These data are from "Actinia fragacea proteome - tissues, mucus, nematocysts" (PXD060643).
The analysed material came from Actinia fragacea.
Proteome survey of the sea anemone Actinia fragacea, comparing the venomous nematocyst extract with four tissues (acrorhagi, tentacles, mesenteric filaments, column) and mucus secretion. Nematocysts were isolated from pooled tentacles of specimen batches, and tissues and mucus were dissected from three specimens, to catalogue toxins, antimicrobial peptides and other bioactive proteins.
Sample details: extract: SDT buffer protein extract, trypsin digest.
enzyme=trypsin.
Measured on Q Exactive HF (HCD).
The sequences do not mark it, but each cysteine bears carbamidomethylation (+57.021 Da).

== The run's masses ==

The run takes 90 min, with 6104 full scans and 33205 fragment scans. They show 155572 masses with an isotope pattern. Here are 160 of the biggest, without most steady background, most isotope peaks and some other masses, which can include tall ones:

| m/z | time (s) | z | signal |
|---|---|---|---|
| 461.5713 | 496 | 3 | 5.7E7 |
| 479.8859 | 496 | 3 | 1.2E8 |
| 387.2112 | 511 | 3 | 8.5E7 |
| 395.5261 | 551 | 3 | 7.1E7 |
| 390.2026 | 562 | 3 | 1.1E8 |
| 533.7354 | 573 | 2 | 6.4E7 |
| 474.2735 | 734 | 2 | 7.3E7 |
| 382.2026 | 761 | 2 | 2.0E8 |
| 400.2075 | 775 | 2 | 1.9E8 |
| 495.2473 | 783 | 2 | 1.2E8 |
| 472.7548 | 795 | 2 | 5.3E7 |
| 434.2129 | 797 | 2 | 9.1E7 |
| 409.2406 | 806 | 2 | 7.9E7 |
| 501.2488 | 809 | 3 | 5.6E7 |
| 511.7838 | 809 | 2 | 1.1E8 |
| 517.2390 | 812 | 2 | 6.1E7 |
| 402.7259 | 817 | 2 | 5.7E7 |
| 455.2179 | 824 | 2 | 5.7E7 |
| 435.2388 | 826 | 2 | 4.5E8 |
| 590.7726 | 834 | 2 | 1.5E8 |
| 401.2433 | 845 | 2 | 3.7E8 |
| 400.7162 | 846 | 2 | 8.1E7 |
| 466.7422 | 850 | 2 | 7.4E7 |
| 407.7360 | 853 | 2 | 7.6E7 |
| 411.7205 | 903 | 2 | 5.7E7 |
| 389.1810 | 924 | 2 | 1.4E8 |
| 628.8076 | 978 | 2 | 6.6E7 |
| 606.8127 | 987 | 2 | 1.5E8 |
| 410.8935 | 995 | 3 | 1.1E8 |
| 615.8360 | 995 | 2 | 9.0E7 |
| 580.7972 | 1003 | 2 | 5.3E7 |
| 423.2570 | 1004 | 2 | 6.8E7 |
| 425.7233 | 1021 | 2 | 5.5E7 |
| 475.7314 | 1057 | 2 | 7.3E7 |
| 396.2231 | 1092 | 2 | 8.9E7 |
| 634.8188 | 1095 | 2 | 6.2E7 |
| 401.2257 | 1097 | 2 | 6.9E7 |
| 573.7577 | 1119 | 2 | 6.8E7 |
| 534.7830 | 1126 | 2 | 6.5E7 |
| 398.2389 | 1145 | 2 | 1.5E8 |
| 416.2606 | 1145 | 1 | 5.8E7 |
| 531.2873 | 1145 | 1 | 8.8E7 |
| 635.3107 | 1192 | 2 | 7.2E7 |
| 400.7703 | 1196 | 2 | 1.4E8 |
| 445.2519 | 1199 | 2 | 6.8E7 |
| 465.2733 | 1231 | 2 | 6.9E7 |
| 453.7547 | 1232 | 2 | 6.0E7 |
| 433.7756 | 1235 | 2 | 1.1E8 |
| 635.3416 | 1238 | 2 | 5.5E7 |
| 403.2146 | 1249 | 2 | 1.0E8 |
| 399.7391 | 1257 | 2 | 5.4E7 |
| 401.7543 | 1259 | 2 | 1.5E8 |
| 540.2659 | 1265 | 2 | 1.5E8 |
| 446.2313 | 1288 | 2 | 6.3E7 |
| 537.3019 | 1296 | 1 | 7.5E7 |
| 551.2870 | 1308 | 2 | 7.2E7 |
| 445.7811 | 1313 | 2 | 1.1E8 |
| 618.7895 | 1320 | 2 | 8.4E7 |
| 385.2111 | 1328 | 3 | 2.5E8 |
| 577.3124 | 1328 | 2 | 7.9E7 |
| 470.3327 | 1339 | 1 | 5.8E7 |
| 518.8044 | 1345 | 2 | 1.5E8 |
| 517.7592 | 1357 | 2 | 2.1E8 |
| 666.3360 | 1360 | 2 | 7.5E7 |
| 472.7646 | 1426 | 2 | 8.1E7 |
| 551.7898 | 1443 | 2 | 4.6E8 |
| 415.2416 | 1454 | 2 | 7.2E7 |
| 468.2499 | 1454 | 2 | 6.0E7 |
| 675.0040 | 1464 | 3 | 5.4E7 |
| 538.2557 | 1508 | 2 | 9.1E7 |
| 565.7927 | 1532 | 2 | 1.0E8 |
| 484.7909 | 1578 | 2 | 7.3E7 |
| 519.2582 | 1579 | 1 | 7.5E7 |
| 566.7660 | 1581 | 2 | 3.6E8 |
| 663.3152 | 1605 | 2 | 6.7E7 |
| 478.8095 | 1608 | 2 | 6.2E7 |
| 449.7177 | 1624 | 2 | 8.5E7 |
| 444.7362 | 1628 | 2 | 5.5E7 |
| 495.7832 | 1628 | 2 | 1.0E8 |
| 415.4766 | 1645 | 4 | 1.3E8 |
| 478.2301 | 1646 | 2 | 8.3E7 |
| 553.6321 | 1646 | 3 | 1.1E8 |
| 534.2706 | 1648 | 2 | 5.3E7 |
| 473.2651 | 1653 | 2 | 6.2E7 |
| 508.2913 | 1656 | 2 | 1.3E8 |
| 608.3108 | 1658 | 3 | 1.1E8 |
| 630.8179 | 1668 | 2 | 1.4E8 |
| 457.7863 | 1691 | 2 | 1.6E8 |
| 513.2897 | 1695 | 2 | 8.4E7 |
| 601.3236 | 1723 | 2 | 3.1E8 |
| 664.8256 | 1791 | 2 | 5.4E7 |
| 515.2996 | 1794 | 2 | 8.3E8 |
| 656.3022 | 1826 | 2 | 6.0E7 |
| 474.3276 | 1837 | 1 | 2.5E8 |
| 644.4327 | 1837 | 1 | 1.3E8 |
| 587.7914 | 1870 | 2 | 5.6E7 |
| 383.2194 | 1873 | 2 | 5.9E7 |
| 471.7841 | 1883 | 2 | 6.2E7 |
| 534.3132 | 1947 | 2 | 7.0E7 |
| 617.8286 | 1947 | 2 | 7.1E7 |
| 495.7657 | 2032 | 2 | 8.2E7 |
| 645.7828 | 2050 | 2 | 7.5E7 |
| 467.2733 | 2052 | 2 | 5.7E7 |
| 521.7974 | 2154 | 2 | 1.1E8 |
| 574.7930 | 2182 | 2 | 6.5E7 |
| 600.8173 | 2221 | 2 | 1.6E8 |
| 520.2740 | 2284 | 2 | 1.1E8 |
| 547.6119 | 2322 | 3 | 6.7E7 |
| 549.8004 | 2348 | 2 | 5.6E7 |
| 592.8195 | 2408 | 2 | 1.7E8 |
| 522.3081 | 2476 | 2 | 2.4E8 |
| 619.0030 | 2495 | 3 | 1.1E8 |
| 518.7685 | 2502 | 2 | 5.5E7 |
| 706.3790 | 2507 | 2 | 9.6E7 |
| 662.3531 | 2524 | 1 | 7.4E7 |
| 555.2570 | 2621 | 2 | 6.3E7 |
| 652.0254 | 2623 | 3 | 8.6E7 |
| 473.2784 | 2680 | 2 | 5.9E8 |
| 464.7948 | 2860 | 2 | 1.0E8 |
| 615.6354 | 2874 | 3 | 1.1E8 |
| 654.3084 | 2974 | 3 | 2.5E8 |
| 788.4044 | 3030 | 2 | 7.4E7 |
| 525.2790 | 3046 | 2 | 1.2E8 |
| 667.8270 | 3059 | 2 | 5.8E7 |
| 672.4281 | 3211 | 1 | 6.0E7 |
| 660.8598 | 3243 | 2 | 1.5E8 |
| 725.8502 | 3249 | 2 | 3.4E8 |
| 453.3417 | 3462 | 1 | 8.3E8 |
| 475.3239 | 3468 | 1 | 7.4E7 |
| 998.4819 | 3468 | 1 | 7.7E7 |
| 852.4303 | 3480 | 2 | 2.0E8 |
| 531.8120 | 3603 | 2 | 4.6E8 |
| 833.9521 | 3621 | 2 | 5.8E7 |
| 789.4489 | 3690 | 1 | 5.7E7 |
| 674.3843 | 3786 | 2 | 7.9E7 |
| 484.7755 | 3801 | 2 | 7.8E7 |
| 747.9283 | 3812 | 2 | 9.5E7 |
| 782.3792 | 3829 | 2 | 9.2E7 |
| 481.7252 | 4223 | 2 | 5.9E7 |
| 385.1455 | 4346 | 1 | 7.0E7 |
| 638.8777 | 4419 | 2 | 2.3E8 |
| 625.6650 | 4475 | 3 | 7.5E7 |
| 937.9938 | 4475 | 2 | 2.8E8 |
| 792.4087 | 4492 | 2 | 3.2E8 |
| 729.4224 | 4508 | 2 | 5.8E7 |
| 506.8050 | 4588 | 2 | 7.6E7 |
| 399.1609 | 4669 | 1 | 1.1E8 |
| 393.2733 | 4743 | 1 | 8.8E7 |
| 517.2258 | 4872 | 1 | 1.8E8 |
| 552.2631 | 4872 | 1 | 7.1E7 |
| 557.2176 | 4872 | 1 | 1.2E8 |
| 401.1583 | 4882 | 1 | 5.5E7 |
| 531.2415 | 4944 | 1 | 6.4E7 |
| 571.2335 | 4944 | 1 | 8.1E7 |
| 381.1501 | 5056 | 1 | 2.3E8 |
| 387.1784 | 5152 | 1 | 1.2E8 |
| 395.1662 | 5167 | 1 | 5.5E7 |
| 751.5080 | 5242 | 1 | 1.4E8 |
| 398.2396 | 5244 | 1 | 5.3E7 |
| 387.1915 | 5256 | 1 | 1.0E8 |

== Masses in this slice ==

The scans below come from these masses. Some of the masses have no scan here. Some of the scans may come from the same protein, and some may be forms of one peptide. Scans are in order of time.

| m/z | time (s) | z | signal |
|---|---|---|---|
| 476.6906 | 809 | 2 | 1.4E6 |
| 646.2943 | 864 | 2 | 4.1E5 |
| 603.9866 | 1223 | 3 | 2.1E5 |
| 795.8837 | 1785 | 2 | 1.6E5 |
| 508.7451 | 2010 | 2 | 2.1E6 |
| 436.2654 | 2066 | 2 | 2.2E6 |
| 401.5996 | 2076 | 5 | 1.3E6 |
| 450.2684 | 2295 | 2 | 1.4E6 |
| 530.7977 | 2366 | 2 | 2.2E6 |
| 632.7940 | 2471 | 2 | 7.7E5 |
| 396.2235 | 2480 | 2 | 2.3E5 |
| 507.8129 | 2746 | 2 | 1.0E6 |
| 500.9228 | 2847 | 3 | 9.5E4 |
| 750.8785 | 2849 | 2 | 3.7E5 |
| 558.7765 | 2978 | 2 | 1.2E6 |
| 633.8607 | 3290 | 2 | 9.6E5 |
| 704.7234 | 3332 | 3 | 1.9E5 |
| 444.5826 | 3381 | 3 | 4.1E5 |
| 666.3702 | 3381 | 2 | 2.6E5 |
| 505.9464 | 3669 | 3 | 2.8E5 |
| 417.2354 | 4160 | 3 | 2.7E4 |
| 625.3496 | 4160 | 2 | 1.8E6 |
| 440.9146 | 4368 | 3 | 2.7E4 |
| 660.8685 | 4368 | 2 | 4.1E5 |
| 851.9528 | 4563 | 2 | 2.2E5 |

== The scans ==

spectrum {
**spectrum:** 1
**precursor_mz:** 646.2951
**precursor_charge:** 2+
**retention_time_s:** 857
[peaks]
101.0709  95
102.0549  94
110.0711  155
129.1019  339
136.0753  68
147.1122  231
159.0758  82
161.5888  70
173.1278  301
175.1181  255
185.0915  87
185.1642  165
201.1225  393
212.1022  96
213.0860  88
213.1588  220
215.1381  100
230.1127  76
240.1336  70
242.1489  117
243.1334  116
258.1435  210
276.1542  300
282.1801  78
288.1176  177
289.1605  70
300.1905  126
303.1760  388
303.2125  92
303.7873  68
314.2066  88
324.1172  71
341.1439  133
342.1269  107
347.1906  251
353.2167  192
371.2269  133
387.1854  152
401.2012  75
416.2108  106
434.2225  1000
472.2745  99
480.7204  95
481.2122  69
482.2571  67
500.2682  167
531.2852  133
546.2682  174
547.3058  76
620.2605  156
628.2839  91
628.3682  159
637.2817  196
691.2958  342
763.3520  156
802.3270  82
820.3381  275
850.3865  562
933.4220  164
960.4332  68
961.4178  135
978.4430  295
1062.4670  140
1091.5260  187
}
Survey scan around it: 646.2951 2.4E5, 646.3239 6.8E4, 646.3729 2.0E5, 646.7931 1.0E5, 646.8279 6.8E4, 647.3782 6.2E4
Leading candidate: QTELEASDDQR, highly likely, 90%
Assignments:
a1 101.07
imm E 102.05
y1 175.12
b2-H2O 212.10
b2-NH3 213.09
b2 230.11
internal EAS 288.12
y2 303.18
b3-H2O 341.14
b3-NH3 342.13
internal LEAS 401.20
y5 620.26
precursor-H2O++ 637.28
y6 691.30
y7-H2O 802.33
y7 820.34
y8 933.42
y9 1062.47

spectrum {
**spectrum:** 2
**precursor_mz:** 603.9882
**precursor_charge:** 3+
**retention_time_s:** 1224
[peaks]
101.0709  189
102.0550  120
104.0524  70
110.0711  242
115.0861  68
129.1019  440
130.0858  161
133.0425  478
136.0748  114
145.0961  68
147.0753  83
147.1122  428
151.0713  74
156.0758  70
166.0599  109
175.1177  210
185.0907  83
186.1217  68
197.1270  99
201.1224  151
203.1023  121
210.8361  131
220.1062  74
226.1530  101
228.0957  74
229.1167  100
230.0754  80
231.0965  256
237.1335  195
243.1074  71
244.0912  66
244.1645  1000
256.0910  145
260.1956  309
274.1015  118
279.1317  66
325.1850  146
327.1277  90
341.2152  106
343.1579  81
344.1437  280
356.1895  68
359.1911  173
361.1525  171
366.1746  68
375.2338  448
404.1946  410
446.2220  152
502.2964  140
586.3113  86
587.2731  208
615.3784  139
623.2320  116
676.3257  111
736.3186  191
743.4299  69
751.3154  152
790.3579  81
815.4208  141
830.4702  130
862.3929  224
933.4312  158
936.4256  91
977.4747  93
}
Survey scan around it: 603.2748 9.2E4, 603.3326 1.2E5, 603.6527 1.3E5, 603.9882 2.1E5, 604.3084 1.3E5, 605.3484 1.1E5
Leading candidate: VHEKEELNSQINQIK with an M+1 precursor, almost certain, 99%
Assignments:
imm Q 101.07
imm E 102.06
imm H 110.07
y1-H2O 129.10
y1-NH3 130.09
y1 147.11
b2 237.13
y2 260.20
b3 366.17
y4 502.30
y5 615.38
y7 830.47

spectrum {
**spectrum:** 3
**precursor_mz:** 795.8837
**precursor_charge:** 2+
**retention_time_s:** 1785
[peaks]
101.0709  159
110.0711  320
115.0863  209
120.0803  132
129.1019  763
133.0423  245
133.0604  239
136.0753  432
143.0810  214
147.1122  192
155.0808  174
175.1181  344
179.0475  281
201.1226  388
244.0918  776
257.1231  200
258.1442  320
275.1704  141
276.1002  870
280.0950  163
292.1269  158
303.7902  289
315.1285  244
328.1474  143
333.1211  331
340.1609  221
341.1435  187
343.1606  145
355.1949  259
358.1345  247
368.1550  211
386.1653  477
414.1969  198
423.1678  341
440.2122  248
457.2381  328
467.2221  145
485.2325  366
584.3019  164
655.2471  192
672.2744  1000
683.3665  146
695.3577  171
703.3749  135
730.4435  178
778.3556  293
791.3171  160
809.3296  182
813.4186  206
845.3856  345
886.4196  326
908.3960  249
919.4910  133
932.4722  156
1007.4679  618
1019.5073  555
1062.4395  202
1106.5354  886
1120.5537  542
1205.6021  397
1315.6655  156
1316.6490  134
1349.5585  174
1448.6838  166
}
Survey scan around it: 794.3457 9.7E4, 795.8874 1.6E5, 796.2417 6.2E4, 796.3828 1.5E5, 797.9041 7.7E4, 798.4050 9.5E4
Leading candidate: DQNLTSTQEQLSAR, almost certain, 99%
Assignments:
imm Q 101.07
y1 175.12
b2 244.09
b3 358.13
y6 703.37
y7-H2O 813.42
y8 932.47
y9 1019.51
y10 1120.55

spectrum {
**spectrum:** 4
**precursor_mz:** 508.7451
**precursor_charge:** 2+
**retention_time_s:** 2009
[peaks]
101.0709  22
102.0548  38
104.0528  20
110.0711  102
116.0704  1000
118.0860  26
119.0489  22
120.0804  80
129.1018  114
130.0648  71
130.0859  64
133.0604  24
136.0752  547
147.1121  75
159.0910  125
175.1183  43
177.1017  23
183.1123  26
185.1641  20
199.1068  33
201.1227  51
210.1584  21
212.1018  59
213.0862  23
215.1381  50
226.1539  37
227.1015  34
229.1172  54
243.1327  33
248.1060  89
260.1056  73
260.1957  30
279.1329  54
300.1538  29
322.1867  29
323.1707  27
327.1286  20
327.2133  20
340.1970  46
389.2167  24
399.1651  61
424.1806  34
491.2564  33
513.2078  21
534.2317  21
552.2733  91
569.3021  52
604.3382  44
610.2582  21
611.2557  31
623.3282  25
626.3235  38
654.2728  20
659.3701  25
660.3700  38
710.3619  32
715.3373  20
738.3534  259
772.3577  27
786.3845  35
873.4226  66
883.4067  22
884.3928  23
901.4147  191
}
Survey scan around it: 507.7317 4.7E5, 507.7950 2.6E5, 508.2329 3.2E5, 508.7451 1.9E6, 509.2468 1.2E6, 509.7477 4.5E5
Leading candidate: KPNPDWYP, almost certain, 98%
Assignments:
y1 116.07
imm Y 136.08
imm W 159.09
internal PN 212.10
internal PD 213.09
b2 226.15
y2 279.13
b3-H2O 322.19
b3-NH3 323.17
internal NPD 327.13
b3 340.20
internal PDW 399.17
internal PNPD 424.18
internal NPDW 513.21
b5 552.27
internal PNPDW 610.26
a6 710.36
b6 738.35
a7 873.42
b7-H2O 883.41
b7-NH3 884.39
b7 901.41

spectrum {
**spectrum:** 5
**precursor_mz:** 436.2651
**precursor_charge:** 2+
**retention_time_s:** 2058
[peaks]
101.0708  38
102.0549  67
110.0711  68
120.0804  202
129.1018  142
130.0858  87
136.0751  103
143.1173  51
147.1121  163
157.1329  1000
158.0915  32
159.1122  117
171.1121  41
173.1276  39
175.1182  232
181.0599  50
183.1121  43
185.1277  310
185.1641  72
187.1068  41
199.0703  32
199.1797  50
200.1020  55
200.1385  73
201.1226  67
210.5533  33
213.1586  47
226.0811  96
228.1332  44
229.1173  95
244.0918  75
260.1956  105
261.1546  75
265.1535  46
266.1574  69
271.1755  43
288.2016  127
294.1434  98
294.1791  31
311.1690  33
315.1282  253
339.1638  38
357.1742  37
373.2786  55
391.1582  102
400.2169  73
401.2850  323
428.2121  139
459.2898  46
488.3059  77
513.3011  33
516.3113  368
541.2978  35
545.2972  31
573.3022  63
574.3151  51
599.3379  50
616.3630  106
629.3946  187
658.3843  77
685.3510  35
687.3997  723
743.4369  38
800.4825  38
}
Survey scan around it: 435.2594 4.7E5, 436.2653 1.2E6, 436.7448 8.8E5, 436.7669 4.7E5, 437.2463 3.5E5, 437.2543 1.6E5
Leading candidate: AILDVVNK, highly likely, 95%
Assignments:
y1-H2O 129.10
y1-NH3 130.09
y1 147.11
a2 157.13
b2 185.13
y2 261.15
internal DVVN 428.21
y4 459.29
y5 574.32
y6 687.40
y7 800.48

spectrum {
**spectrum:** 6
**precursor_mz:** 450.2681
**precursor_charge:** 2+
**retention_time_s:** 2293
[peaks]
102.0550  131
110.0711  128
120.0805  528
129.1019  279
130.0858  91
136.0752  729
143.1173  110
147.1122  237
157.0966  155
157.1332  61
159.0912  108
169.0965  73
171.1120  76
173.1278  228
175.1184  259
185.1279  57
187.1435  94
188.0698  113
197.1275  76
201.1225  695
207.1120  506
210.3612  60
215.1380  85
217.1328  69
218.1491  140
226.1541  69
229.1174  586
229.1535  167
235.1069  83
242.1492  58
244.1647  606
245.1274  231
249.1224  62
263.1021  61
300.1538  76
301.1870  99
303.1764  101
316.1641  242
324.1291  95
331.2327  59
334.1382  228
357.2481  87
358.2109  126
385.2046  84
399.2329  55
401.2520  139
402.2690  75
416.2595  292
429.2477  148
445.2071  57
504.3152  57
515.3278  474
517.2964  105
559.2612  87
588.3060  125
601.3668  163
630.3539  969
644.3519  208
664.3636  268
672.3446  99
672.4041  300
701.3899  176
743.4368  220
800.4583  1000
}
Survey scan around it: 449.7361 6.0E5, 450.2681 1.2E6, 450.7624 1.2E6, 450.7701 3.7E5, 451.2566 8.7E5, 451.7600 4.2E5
Leading candidate: VGIDVLQR, almost certain, 99%
Assignments:
a2 129.10
b2 157.10
y1 175.12
y2 303.18
b4 385.20
y3-NH3 399.23
y3 416.26
y4 515.33
y5 630.35
y6 743.44
y7 800.46

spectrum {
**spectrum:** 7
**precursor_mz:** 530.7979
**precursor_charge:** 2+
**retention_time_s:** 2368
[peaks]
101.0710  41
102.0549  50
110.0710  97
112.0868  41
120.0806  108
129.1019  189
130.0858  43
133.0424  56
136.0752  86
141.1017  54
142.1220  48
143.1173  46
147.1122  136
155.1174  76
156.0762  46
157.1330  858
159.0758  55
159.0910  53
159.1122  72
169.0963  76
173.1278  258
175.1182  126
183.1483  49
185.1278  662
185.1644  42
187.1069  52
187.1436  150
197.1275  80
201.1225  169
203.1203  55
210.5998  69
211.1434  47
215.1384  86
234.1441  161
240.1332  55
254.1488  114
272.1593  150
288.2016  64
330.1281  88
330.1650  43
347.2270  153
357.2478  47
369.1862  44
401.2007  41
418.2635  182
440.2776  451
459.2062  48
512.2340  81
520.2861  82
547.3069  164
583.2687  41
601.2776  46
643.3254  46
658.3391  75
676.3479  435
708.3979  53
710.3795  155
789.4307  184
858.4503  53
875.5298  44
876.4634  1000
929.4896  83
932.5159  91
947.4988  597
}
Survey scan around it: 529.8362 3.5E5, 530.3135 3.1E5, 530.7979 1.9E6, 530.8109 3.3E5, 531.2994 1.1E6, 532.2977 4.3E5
Leading candidate: IASLEEALSK, almost certain, 99%
Assignments:
imm E 102.05
y1-H2O 129.10
y1-NH3 130.09
y1 147.11
a2 157.13
internal AS 159.08
internal SL-CO 173.13
b2 185.13
internal SL 201.12
y2 234.14
b3-H2O 254.15
b3 272.16
internal EEA 330.13
y6-NH3++ 330.17
y3 347.23
internal ASLE 401.20
y4 418.26
internal SLEE 459.21
y5 547.31
b6 643.33
y6-H2O 658.34
y6 676.35
y7 789.43
y8-H2O 858.45
y8 876.46
y9-H2O 929.49
y9 947.50

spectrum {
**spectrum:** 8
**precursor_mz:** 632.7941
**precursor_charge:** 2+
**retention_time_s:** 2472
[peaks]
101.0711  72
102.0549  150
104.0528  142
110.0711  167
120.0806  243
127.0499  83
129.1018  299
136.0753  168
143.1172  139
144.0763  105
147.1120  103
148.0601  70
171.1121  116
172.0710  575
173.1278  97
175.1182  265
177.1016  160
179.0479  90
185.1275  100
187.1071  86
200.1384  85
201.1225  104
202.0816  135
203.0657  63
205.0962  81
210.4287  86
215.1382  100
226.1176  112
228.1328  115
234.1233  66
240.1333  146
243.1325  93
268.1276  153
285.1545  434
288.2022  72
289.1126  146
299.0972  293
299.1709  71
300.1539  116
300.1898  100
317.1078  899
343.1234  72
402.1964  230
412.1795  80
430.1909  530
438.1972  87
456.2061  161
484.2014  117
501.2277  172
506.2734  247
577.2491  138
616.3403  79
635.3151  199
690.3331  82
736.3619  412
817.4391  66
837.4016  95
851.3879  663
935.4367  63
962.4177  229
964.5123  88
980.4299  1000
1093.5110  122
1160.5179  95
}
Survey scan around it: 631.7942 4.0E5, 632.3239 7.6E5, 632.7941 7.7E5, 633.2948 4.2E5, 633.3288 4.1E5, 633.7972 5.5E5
Leading candidate: NGLEDTESMLR, almost certain, 99%
Assignments:
imm E 102.05
imm M 104.05
a2 144.08
b2 172.07
y1 175.12
b3-NH3 268.13
b3 285.15
y2 288.20
internal GLE 300.15
y4 506.27
y5 635.32
y6 736.36
y7 851.39
y8-H2O 962.42
y8 980.43
y9 1093.51

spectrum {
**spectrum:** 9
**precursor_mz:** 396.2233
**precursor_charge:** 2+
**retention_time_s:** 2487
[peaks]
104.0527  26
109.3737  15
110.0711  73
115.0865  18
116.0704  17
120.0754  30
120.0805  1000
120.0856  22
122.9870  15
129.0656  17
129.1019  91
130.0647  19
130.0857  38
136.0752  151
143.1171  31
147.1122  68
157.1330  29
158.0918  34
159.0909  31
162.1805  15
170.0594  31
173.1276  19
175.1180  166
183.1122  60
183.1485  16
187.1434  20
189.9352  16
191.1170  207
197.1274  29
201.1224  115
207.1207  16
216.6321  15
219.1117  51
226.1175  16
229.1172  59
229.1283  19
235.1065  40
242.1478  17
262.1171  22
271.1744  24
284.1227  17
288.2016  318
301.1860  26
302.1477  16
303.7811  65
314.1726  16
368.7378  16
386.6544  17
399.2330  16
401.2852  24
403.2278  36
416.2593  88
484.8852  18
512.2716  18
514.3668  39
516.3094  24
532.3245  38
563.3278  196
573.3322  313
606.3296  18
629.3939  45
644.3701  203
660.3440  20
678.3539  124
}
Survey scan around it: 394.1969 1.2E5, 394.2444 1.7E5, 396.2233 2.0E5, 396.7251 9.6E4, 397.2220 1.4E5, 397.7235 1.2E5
Leading candidate: FAGLDLR, almost certain, 99%
Assignments:
imm F 120.08
internal AG 129.07
y1-NH3 158.09
y1 175.12
a2 191.12
internal LD-CO 201.12
b2 219.11
internal LD 229.12
internal AGL 242.15
y2-NH3 271.17
y2 288.20
y6-NH3++ 314.17
y3 403.23
y4 516.31
y5 573.33
y6 644.37

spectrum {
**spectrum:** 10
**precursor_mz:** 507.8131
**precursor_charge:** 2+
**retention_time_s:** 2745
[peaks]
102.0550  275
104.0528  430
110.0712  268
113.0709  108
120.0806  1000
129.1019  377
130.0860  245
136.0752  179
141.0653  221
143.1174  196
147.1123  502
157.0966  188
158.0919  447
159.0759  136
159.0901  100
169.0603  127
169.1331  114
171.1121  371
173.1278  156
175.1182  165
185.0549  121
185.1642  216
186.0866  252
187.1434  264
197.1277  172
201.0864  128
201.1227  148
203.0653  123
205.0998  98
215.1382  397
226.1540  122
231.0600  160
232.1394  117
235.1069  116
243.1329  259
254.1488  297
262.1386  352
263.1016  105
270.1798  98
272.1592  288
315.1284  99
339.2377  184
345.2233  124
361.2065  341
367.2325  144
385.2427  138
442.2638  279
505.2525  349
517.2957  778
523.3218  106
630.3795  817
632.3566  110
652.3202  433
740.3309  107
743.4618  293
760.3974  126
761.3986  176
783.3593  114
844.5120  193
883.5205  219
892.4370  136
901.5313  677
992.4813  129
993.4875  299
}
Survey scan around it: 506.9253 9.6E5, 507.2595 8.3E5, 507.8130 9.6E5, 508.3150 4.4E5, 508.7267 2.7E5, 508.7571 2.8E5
Leading candidate: IGTLLGVVDK, almost certain, 99%
Assignments:
y1-H2O 129.10
y1-NH3 130.09
a2 143.12
y1 147.11
b2 171.11
b3-H2O 254.15
y2 262.14
internal LGV 270.18
b3 272.16
y3 361.21
b4-H2O 367.23
b4 385.24
y4-H2O 442.26
y5 517.30
y6 630.38
y7 743.46
y8 844.51
y9-H2O 883.52
y9 901.53

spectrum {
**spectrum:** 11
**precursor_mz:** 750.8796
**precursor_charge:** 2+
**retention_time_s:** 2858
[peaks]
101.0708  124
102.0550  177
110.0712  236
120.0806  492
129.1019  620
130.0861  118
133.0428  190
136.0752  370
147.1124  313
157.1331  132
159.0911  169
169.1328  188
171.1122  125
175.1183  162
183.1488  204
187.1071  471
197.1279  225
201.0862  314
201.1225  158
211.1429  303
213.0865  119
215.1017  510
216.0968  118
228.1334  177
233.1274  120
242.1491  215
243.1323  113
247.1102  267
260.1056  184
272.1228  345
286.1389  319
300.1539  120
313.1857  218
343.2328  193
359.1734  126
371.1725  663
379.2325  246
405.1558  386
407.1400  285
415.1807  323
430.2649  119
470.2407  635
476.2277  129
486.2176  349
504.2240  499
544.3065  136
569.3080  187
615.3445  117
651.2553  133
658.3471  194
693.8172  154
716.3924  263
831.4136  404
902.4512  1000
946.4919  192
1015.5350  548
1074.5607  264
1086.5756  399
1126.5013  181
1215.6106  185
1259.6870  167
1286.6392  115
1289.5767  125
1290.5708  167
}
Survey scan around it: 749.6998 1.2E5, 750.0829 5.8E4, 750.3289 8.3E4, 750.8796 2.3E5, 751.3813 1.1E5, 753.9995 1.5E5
Leading candidate: DVAEAIADTANSPVK, almost certain, 99%
Assignments:
imm E 102.06
y1-H2O 129.10
y1-NH3 130.09
y1 147.11
a2 187.11
b2 215.10
internal AEA 272.12
b3 286.14
internal VAE 300.15
y3 343.23
b4 415.18
y4 430.26
b5 486.22
y5 544.31
y6 615.34
y7 716.39
y8 831.41
y9 902.45
y10 1015.54
y11 1086.58
y12 1215.61

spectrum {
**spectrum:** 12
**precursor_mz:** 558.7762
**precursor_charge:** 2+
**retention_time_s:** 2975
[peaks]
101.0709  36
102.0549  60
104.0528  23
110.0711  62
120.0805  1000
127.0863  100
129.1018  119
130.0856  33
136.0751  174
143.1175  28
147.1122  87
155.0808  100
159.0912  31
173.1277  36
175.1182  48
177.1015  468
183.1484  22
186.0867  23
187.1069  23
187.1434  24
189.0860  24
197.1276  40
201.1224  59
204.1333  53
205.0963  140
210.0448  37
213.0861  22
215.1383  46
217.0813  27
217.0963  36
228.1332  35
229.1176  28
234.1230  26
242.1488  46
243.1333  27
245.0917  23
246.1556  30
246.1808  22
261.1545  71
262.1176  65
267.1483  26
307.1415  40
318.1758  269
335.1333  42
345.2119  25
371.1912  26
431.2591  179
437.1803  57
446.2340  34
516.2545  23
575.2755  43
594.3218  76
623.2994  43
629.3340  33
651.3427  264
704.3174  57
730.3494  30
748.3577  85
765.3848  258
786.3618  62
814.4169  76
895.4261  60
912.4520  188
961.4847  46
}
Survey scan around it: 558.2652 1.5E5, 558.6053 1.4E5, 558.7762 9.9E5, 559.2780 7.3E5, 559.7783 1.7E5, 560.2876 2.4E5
Leading candidate: GFFNGYLGGGK, almost certain, 99%
Assignments:
imm F 120.08
y1-H2O 129.10
y1-NH3 130.09
imm Y 136.08
y1 147.11
a2 177.10
y2-NH3 187.11
y2 204.13
b2 205.10
internal LGG 228.13
internal FN-CO 234.12
y3 261.15
internal FN 262.12
y4 318.18
internal NGY 335.13
y5 431.26
y6 594.32
y7 651.34
y8-NH3 748.36
y8 765.38
y9 912.45

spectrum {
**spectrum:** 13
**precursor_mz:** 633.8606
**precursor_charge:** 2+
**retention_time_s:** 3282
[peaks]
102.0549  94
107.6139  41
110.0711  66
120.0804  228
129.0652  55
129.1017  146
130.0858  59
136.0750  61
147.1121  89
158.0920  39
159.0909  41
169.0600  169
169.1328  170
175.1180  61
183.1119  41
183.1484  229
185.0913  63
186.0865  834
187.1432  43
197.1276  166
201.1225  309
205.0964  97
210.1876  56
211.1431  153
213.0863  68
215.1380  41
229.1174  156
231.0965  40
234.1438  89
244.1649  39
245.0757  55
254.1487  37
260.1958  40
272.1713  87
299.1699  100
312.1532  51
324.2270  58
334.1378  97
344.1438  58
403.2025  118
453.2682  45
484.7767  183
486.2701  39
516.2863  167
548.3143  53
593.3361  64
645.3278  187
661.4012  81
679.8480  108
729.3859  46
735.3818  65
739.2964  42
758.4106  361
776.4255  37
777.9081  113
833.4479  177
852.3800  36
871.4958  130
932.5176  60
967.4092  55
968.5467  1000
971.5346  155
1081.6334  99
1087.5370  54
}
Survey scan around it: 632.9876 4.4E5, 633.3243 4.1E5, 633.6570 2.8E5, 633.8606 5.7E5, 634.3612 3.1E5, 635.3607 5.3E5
Leading candidate: GQLPLLELGNGR, almost certain, 99%
Assignments:
imm E 102.05
a2 158.09
b2-NH3 169.06
y1 175.12
internal LP-CO 183.15
b2 186.09
internal LP 211.14
b3 299.17
internal LPL 324.23
y4 403.20
internal PLLE 453.27
y9++ 484.78
y5 516.29
y6 645.33
y7 758.41
y8 871.50
y9 968.55
y10 1081.63

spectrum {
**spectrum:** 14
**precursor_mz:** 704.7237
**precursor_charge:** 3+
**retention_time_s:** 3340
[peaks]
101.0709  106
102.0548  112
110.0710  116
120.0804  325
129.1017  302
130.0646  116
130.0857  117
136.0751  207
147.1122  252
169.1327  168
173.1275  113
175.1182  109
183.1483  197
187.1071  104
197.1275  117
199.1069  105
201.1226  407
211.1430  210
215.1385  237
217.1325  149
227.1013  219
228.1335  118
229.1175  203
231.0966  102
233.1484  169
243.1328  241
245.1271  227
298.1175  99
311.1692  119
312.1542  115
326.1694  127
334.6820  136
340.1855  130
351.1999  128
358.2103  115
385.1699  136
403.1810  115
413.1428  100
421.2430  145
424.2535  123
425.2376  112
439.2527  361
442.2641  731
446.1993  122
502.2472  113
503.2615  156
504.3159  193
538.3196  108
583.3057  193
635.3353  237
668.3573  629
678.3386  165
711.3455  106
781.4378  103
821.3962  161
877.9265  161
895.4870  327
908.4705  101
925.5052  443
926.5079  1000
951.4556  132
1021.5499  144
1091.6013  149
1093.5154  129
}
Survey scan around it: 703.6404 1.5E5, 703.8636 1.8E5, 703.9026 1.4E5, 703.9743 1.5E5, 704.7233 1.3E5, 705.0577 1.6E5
Leading candidate: LPEVPKEDLPVNLPEPPTK, almost certain, 99%
Assignments:
imm E 102.05
y1-H2O 129.10
y1-NH3 130.09
y1 147.11
a2 183.15
b2 211.14
internal PVN 311.17
y6-NH3++ 326.17
y6++ 334.68
b3 340.19
b4-H2O 421.24
y4-H2O 424.25
y4-NH3 425.24
b4 439.25
y4 442.26
internal PKEDL 583.31
y6 668.36
y7 781.44
y8 895.49
b8 908.47
b9 1021.55
y10 1091.60

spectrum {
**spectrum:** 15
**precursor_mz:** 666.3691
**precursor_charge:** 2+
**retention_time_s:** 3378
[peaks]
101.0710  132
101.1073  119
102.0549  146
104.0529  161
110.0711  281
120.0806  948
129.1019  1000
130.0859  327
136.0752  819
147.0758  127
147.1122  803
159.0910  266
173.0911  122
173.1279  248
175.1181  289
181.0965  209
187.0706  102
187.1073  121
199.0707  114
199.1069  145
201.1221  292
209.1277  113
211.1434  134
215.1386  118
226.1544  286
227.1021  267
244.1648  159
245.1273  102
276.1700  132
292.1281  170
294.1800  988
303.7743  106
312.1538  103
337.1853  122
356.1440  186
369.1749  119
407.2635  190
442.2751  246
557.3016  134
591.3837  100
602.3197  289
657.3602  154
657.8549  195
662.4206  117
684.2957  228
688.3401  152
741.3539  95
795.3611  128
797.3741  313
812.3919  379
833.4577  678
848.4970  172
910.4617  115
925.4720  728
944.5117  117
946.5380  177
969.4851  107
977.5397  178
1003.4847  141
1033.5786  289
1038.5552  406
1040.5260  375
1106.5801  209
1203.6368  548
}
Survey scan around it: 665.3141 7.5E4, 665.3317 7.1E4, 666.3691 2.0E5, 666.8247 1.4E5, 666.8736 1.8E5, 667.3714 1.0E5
Leading candidate: KPEEWAALIFK, almost certain, 99%
Assignments:
a1 101.11
imm E 102.05
imm F 120.08
y1-H2O 129.10
y1-NH3 130.09
y1 147.11
imm W 159.09
internal PE-CO 199.11
b2-NH3 209.13
b2 226.15
internal PE 227.10
y2-H2O 276.17
y2 294.18
b3-H2O 337.19
internal PEE 356.14
y3 407.26
y5 591.38
y10++ 602.32
precursor-H2O++ 657.36
precursor-NH3++ 657.85
y6 662.42
internal PEEWAA 684.30
b6 741.35
b7-NH3 795.36
b7 812.39
y7 848.50
b8 925.47
y8 977.54
b9 1038.56
y9 1106.58
y10 1203.64

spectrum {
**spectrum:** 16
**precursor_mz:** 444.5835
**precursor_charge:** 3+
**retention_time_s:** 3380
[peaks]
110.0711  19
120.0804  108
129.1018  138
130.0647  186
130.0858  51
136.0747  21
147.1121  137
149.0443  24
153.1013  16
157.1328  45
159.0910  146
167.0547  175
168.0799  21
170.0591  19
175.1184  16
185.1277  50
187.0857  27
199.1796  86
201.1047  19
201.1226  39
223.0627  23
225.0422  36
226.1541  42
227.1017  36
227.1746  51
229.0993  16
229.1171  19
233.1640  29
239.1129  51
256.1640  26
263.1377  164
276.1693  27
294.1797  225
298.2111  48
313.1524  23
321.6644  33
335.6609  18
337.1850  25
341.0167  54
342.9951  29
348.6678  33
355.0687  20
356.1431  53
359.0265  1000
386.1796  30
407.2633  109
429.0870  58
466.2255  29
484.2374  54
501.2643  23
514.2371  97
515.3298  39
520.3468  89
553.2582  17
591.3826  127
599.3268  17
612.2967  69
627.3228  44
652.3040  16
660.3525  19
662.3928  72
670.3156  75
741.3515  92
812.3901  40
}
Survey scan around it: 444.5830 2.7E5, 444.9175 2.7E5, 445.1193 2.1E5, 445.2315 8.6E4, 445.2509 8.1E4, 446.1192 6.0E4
The same neutral mass as scan 15, at another charge and at about the same time. The peaks in common include scan 15's b2, b6, b7, y1, y2, y3 and y5.
Leading candidate: KPEEWAALIFK, almost certain, 99%
Assignments:
imm F 120.08
y1-H2O 129.10
y1-NH3 130.09
y1 147.11
imm W 159.09
b2 226.15
internal AAL 256.16
y2-H2O 276.17
y2 294.18
internal ALI 298.21
b5++ 335.66
b3-H2O 337.19
internal PEE 356.14
y3 407.26
b4-H2O 466.23
b4 484.24
y4 520.35
y5 591.38
b5-H2O 652.30
b5 670.32
b6 741.35
b7 812.39

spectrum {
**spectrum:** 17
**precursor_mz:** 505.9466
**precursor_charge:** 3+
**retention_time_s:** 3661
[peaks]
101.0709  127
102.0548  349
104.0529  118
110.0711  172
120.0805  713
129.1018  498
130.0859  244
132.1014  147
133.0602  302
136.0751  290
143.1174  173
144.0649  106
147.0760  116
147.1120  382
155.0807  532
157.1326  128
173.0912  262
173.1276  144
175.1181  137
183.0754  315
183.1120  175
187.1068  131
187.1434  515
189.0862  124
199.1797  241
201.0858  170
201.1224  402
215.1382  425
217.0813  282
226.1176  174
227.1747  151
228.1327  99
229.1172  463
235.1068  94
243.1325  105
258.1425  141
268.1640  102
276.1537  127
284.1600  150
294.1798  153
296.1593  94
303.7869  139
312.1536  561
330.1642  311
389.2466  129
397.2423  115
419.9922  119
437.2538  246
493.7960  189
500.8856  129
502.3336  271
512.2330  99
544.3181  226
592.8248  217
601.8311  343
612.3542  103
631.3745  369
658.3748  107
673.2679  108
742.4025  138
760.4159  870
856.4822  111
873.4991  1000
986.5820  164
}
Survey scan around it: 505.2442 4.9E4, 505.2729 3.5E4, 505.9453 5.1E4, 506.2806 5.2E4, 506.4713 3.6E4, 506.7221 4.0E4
Leading candidate: EALDTILEELNKK, almost certain, 99%
Assignments:
a1 102.05
y1-H2O 129.10
y1-NH3 130.09
y1 147.11
a2 173.09
b2-H2O 183.08
internal TI-CO 187.14
internal DT-CO 189.09
internal IL-CO 199.18
b2 201.09
internal LD-CO 201.12
internal TI 215.14
internal DT 217.08
internal IL 227.17
internal LN 228.13
internal LD 229.12
internal LE 243.13
b3-H2O 296.16
internal LDT-H2O 312.15
internal LDT 330.16
y3 389.25
y7++ 437.25
y8++ 493.80
y4 502.33
b5-H2O 512.23
y9++ 544.32
y10-H2O++ 592.82
y10++ 601.83
y5 631.37
y11++ 658.37
y6-H2O 742.40
y6 760.42
y7 873.50
y8 986.58

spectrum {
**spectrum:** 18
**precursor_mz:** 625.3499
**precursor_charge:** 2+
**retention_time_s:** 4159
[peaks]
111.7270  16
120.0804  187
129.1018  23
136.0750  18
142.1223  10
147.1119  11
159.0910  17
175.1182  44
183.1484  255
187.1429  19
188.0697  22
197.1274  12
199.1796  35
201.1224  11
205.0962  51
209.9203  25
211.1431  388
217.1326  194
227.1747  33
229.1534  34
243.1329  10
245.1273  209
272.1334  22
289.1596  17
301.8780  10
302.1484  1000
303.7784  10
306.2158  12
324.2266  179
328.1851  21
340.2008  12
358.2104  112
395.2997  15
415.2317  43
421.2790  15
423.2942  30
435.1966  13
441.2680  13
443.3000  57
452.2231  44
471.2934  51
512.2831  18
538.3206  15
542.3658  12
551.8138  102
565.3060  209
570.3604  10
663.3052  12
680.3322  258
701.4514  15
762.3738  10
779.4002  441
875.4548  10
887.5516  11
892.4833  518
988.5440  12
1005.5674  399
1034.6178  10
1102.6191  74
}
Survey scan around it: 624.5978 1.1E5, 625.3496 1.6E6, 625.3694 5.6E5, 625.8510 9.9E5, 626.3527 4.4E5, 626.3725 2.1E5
Leading candidate: FPLLVDLYNR, almost certain, 99%
Assignments:
imm F 120.08
imm Y 136.08
y1 175.12
internal PL-CO 183.15
internal LL-CO 199.18
internal PL 211.14
a2 217.13
internal LL 227.17
b2 245.13
y2-NH3 272.13
y2 289.16
internal PLL 324.23
internal LVD 328.19
b3-H2O 340.20
b3 358.21
internal PLLV 423.29
y3-NH3 435.20
internal LLVD 441.27
a4 443.30
y3 452.22
b4 471.29
internal PLLVD 538.32
a5 542.37
y9++ 551.81
y4 565.31
b5 570.36
y5-NH3 663.31
y5 680.33
y6-NH3 762.37
y6 779.40
y7-NH3 875.45
y7 892.48
y8-NH3 988.54
y8 1005.57
y9 1102.62

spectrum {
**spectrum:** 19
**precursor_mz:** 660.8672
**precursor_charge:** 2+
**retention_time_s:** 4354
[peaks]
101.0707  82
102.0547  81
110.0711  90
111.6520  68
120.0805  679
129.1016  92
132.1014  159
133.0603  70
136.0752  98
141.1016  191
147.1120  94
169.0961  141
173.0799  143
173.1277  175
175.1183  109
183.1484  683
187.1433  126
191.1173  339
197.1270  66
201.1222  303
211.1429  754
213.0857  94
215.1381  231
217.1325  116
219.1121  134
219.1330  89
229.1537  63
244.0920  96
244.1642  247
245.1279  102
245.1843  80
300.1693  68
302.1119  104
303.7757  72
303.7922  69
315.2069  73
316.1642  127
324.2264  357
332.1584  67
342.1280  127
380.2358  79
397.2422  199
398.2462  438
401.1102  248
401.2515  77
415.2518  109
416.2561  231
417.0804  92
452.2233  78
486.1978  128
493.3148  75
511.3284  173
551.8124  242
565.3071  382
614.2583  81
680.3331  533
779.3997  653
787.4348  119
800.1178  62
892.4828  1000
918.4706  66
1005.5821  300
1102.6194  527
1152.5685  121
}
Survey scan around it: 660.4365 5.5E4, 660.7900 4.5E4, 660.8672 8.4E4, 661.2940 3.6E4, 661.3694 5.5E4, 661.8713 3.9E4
Relative to scan 18, this peptide measures about 71.03 Da heavier. Recurring here: scan 18's y1, y3, y4, y5, y6, y7, y9 and y9++. Shifted by that mass: scan 18's b2 to 316.16 (b3 here).
Leading candidate: AFPLLVDLYNR, almost certain, 99%
Assignments:
imm F 120.08
imm Y 136.08
y1 175.12
internal PL-CO 183.15
a2 191.12
internal PL 211.14
internal FP-CO 217.13
b2 219.11
internal FP 245.13
b3 316.16
internal PLL 324.23
y5-NH3++ 332.16
y3 452.22
y9++ 551.81
y4 565.31
y5 680.33
y6 779.40
y7 892.48
y9 1102.62

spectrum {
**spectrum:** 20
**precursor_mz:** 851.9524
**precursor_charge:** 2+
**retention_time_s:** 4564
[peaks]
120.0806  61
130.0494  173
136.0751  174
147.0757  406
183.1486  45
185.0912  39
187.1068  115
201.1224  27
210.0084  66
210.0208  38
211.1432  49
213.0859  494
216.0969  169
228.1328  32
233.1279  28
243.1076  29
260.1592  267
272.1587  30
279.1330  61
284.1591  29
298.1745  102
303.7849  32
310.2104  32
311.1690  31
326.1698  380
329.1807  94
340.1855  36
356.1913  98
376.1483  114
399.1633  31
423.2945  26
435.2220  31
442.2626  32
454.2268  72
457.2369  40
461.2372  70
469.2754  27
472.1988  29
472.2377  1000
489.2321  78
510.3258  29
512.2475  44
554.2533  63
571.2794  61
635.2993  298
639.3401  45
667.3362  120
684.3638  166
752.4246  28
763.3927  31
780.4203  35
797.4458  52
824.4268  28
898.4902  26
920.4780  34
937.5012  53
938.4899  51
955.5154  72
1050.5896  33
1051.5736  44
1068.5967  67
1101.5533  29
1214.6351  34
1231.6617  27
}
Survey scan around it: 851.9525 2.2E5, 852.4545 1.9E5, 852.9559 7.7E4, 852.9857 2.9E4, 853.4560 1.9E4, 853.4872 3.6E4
Leading candidate: TNIQNILTGLYPDIQ, almost certain, 99%
Assignments:
y1-NH3 130.05
imm Y 136.08
y1 147.08
internal PD-CO 185.09
internal PD 213.09
b2 216.10
internal NI 228.13
internal QN 243.11
y2 260.16
internal LTG 272.16
b3-H2O 311.17
internal PDI 326.17
b3 329.18
internal NIQ 356.19
internal YPD 376.15
internal TGLY 435.22
internal NILT 442.26
y4-H2O 454.23
b4 457.24
internal IQNI 469.28
y4 472.24
internal LYPD 489.23
b5-NH3 554.25
b5 571.28
y5 635.30
b6-NH3 667.34
b6 684.36
b7-NH3 780.42
b7 797.45
b8 898.49
b9-H2O 937.50
b9-NH3 938.49
b9 955.52
b10-H2O 1050.59
b10-NH3 1051.57
b10 1068.60
b11-NH3 1214.64
b11 1231.66

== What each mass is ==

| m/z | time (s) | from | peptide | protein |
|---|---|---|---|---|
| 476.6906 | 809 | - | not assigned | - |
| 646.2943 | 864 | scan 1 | QTELEASDDQR | Centrosome-associated protein CEP250-like (A0A6P8HHX7) |
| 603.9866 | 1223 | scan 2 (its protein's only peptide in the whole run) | VHEKEELNSQINQIK with an M+1 precursor | non-specific serine/threonine protein kinase (A0A6P8IWV1) (rests on one peptide) |
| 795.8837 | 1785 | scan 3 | DQNLTSTQEQLSAR | Centrosome-associated protein CEP250-like (A0A6P8HHX7) |
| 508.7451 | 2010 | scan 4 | KPNPDWYP | Hematopoietic prostaglandin D synthase-like isoform X1 (A0A6P8J0A8) |
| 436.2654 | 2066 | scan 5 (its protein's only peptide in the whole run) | AILDVVNK | Isocitrate dehydrogenase [NAD] subunit, mitochondrial (A0A6P8JAL6) (rests on one peptide) |
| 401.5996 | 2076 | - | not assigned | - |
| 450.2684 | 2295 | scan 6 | VGIDVLQR | Eukaryotic translation initiation factor 3 subunit F (A0A6P8IJ43) |
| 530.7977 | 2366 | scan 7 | IASLEEALSK | Ribosome-binding protein 1-like (A0A6P8IH09) |
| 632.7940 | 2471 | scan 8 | NGLEDTESMLR | Ribosome-binding protein 1-like (A0A6P8IH09) |
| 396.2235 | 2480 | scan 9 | FAGLDLR | Centrosome-associated protein CEP250-like (A0A6P8HHX7) |
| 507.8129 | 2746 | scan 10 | IGTLLGVVDK | Eukaryotic translation initiation factor 3 subunit F (A0A6P8IJ43) |
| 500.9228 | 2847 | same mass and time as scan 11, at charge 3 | DVAEAIADTANSPVK | Ribosome-binding protein 1-like (A0A6P8IH09) |
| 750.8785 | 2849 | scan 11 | DVAEAIADTANSPVK | Ribosome-binding protein 1-like (A0A6P8IH09) |
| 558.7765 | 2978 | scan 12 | GFFNGYLGGGK | Hematopoietic prostaglandin D synthase-like isoform X1 (A0A6P8J0A8) |
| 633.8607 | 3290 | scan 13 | GQLPLLELGNGR | Hematopoietic prostaglandin D synthase-like isoform X1 (A0A6P8J0A8) |
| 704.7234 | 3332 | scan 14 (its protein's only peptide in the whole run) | LPEVPKEDLPVNLPEPPTK | Charged multivesicular body protein 6-A-like (A0A6P8HXS1) (rests on one peptide) |
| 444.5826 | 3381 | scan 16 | KPEEWAALIFK | Vacuolar protein-sorting-associated protein 25 (A0A6P8HZS5) |
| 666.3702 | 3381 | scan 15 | KPEEWAALIFK | Vacuolar protein-sorting-associated protein 25 (A0A6P8HZS5) |
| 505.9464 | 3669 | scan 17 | EALDTILEELNKK | Vacuolar protein-sorting-associated protein 25 (A0A6P8HZS5) |
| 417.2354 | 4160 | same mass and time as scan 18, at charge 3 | FPLLVDLYNR | Hematopoietic prostaglandin D synthase-like isoform X1 (A0A6P8J0A8) |
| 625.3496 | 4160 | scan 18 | FPLLVDLYNR | Hematopoietic prostaglandin D synthase-like isoform X1 (A0A6P8J0A8) |
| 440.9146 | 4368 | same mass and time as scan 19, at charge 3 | AFPLLVDLYNR | Hematopoietic prostaglandin D synthase-like isoform X1 (A0A6P8J0A8) |
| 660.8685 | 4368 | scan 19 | AFPLLVDLYNR | Hematopoietic prostaglandin D synthase-like isoform X1 (A0A6P8J0A8) |
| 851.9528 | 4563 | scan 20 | TNIQNILTGLYPDIQ | Ribosome-binding protein 1-like (A0A6P8IH09) |

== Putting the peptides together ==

- Scans 1, 3 and 9: 3 peptides of Centrosome-associated protein CEP250-like (LOC116292767, A0A6P8HHX7, Actinia tenebrosa). These scans cover residues 180-186, 395-405 and 1585-1598 of its 2282 residues.
- Scans 4, 12, 13, 18 and 19: 5 peptides of Hematopoietic prostaglandin D synthase-like isoform X1 (LOC116306881, A0A6P8J0A8, Actinia tenebrosa). These scans cover residues 51-62, 164-174, 183-193 and 208-215 of its 216 residues.
- Scans 6 and 10: 2 peptides of Eukaryotic translation initiation factor 3 subunit F (LOC116301758, A0A6P8IJ43, Actinia tenebrosa). These scans cover residues 34-43 and 164-171 of its 275 residues.
- Scans 7, 8, 11 and 20: 4 peptides of Ribosome-binding protein 1-like (LOC116301044, A0A6P8IH09, Actinia tenebrosa). These scans cover residues 748-762, 816-826, 989-998 and 1088-1102 of its 1109 residues.
- Scans 15, 16 and 17: 2 peptides of Vacuolar protein-sorting-associated protein 25 (LOC116294673, A0A6P8HZS5, Actinia tenebrosa). These scans cover residues 72-84 and 103-113 of its 182 residues.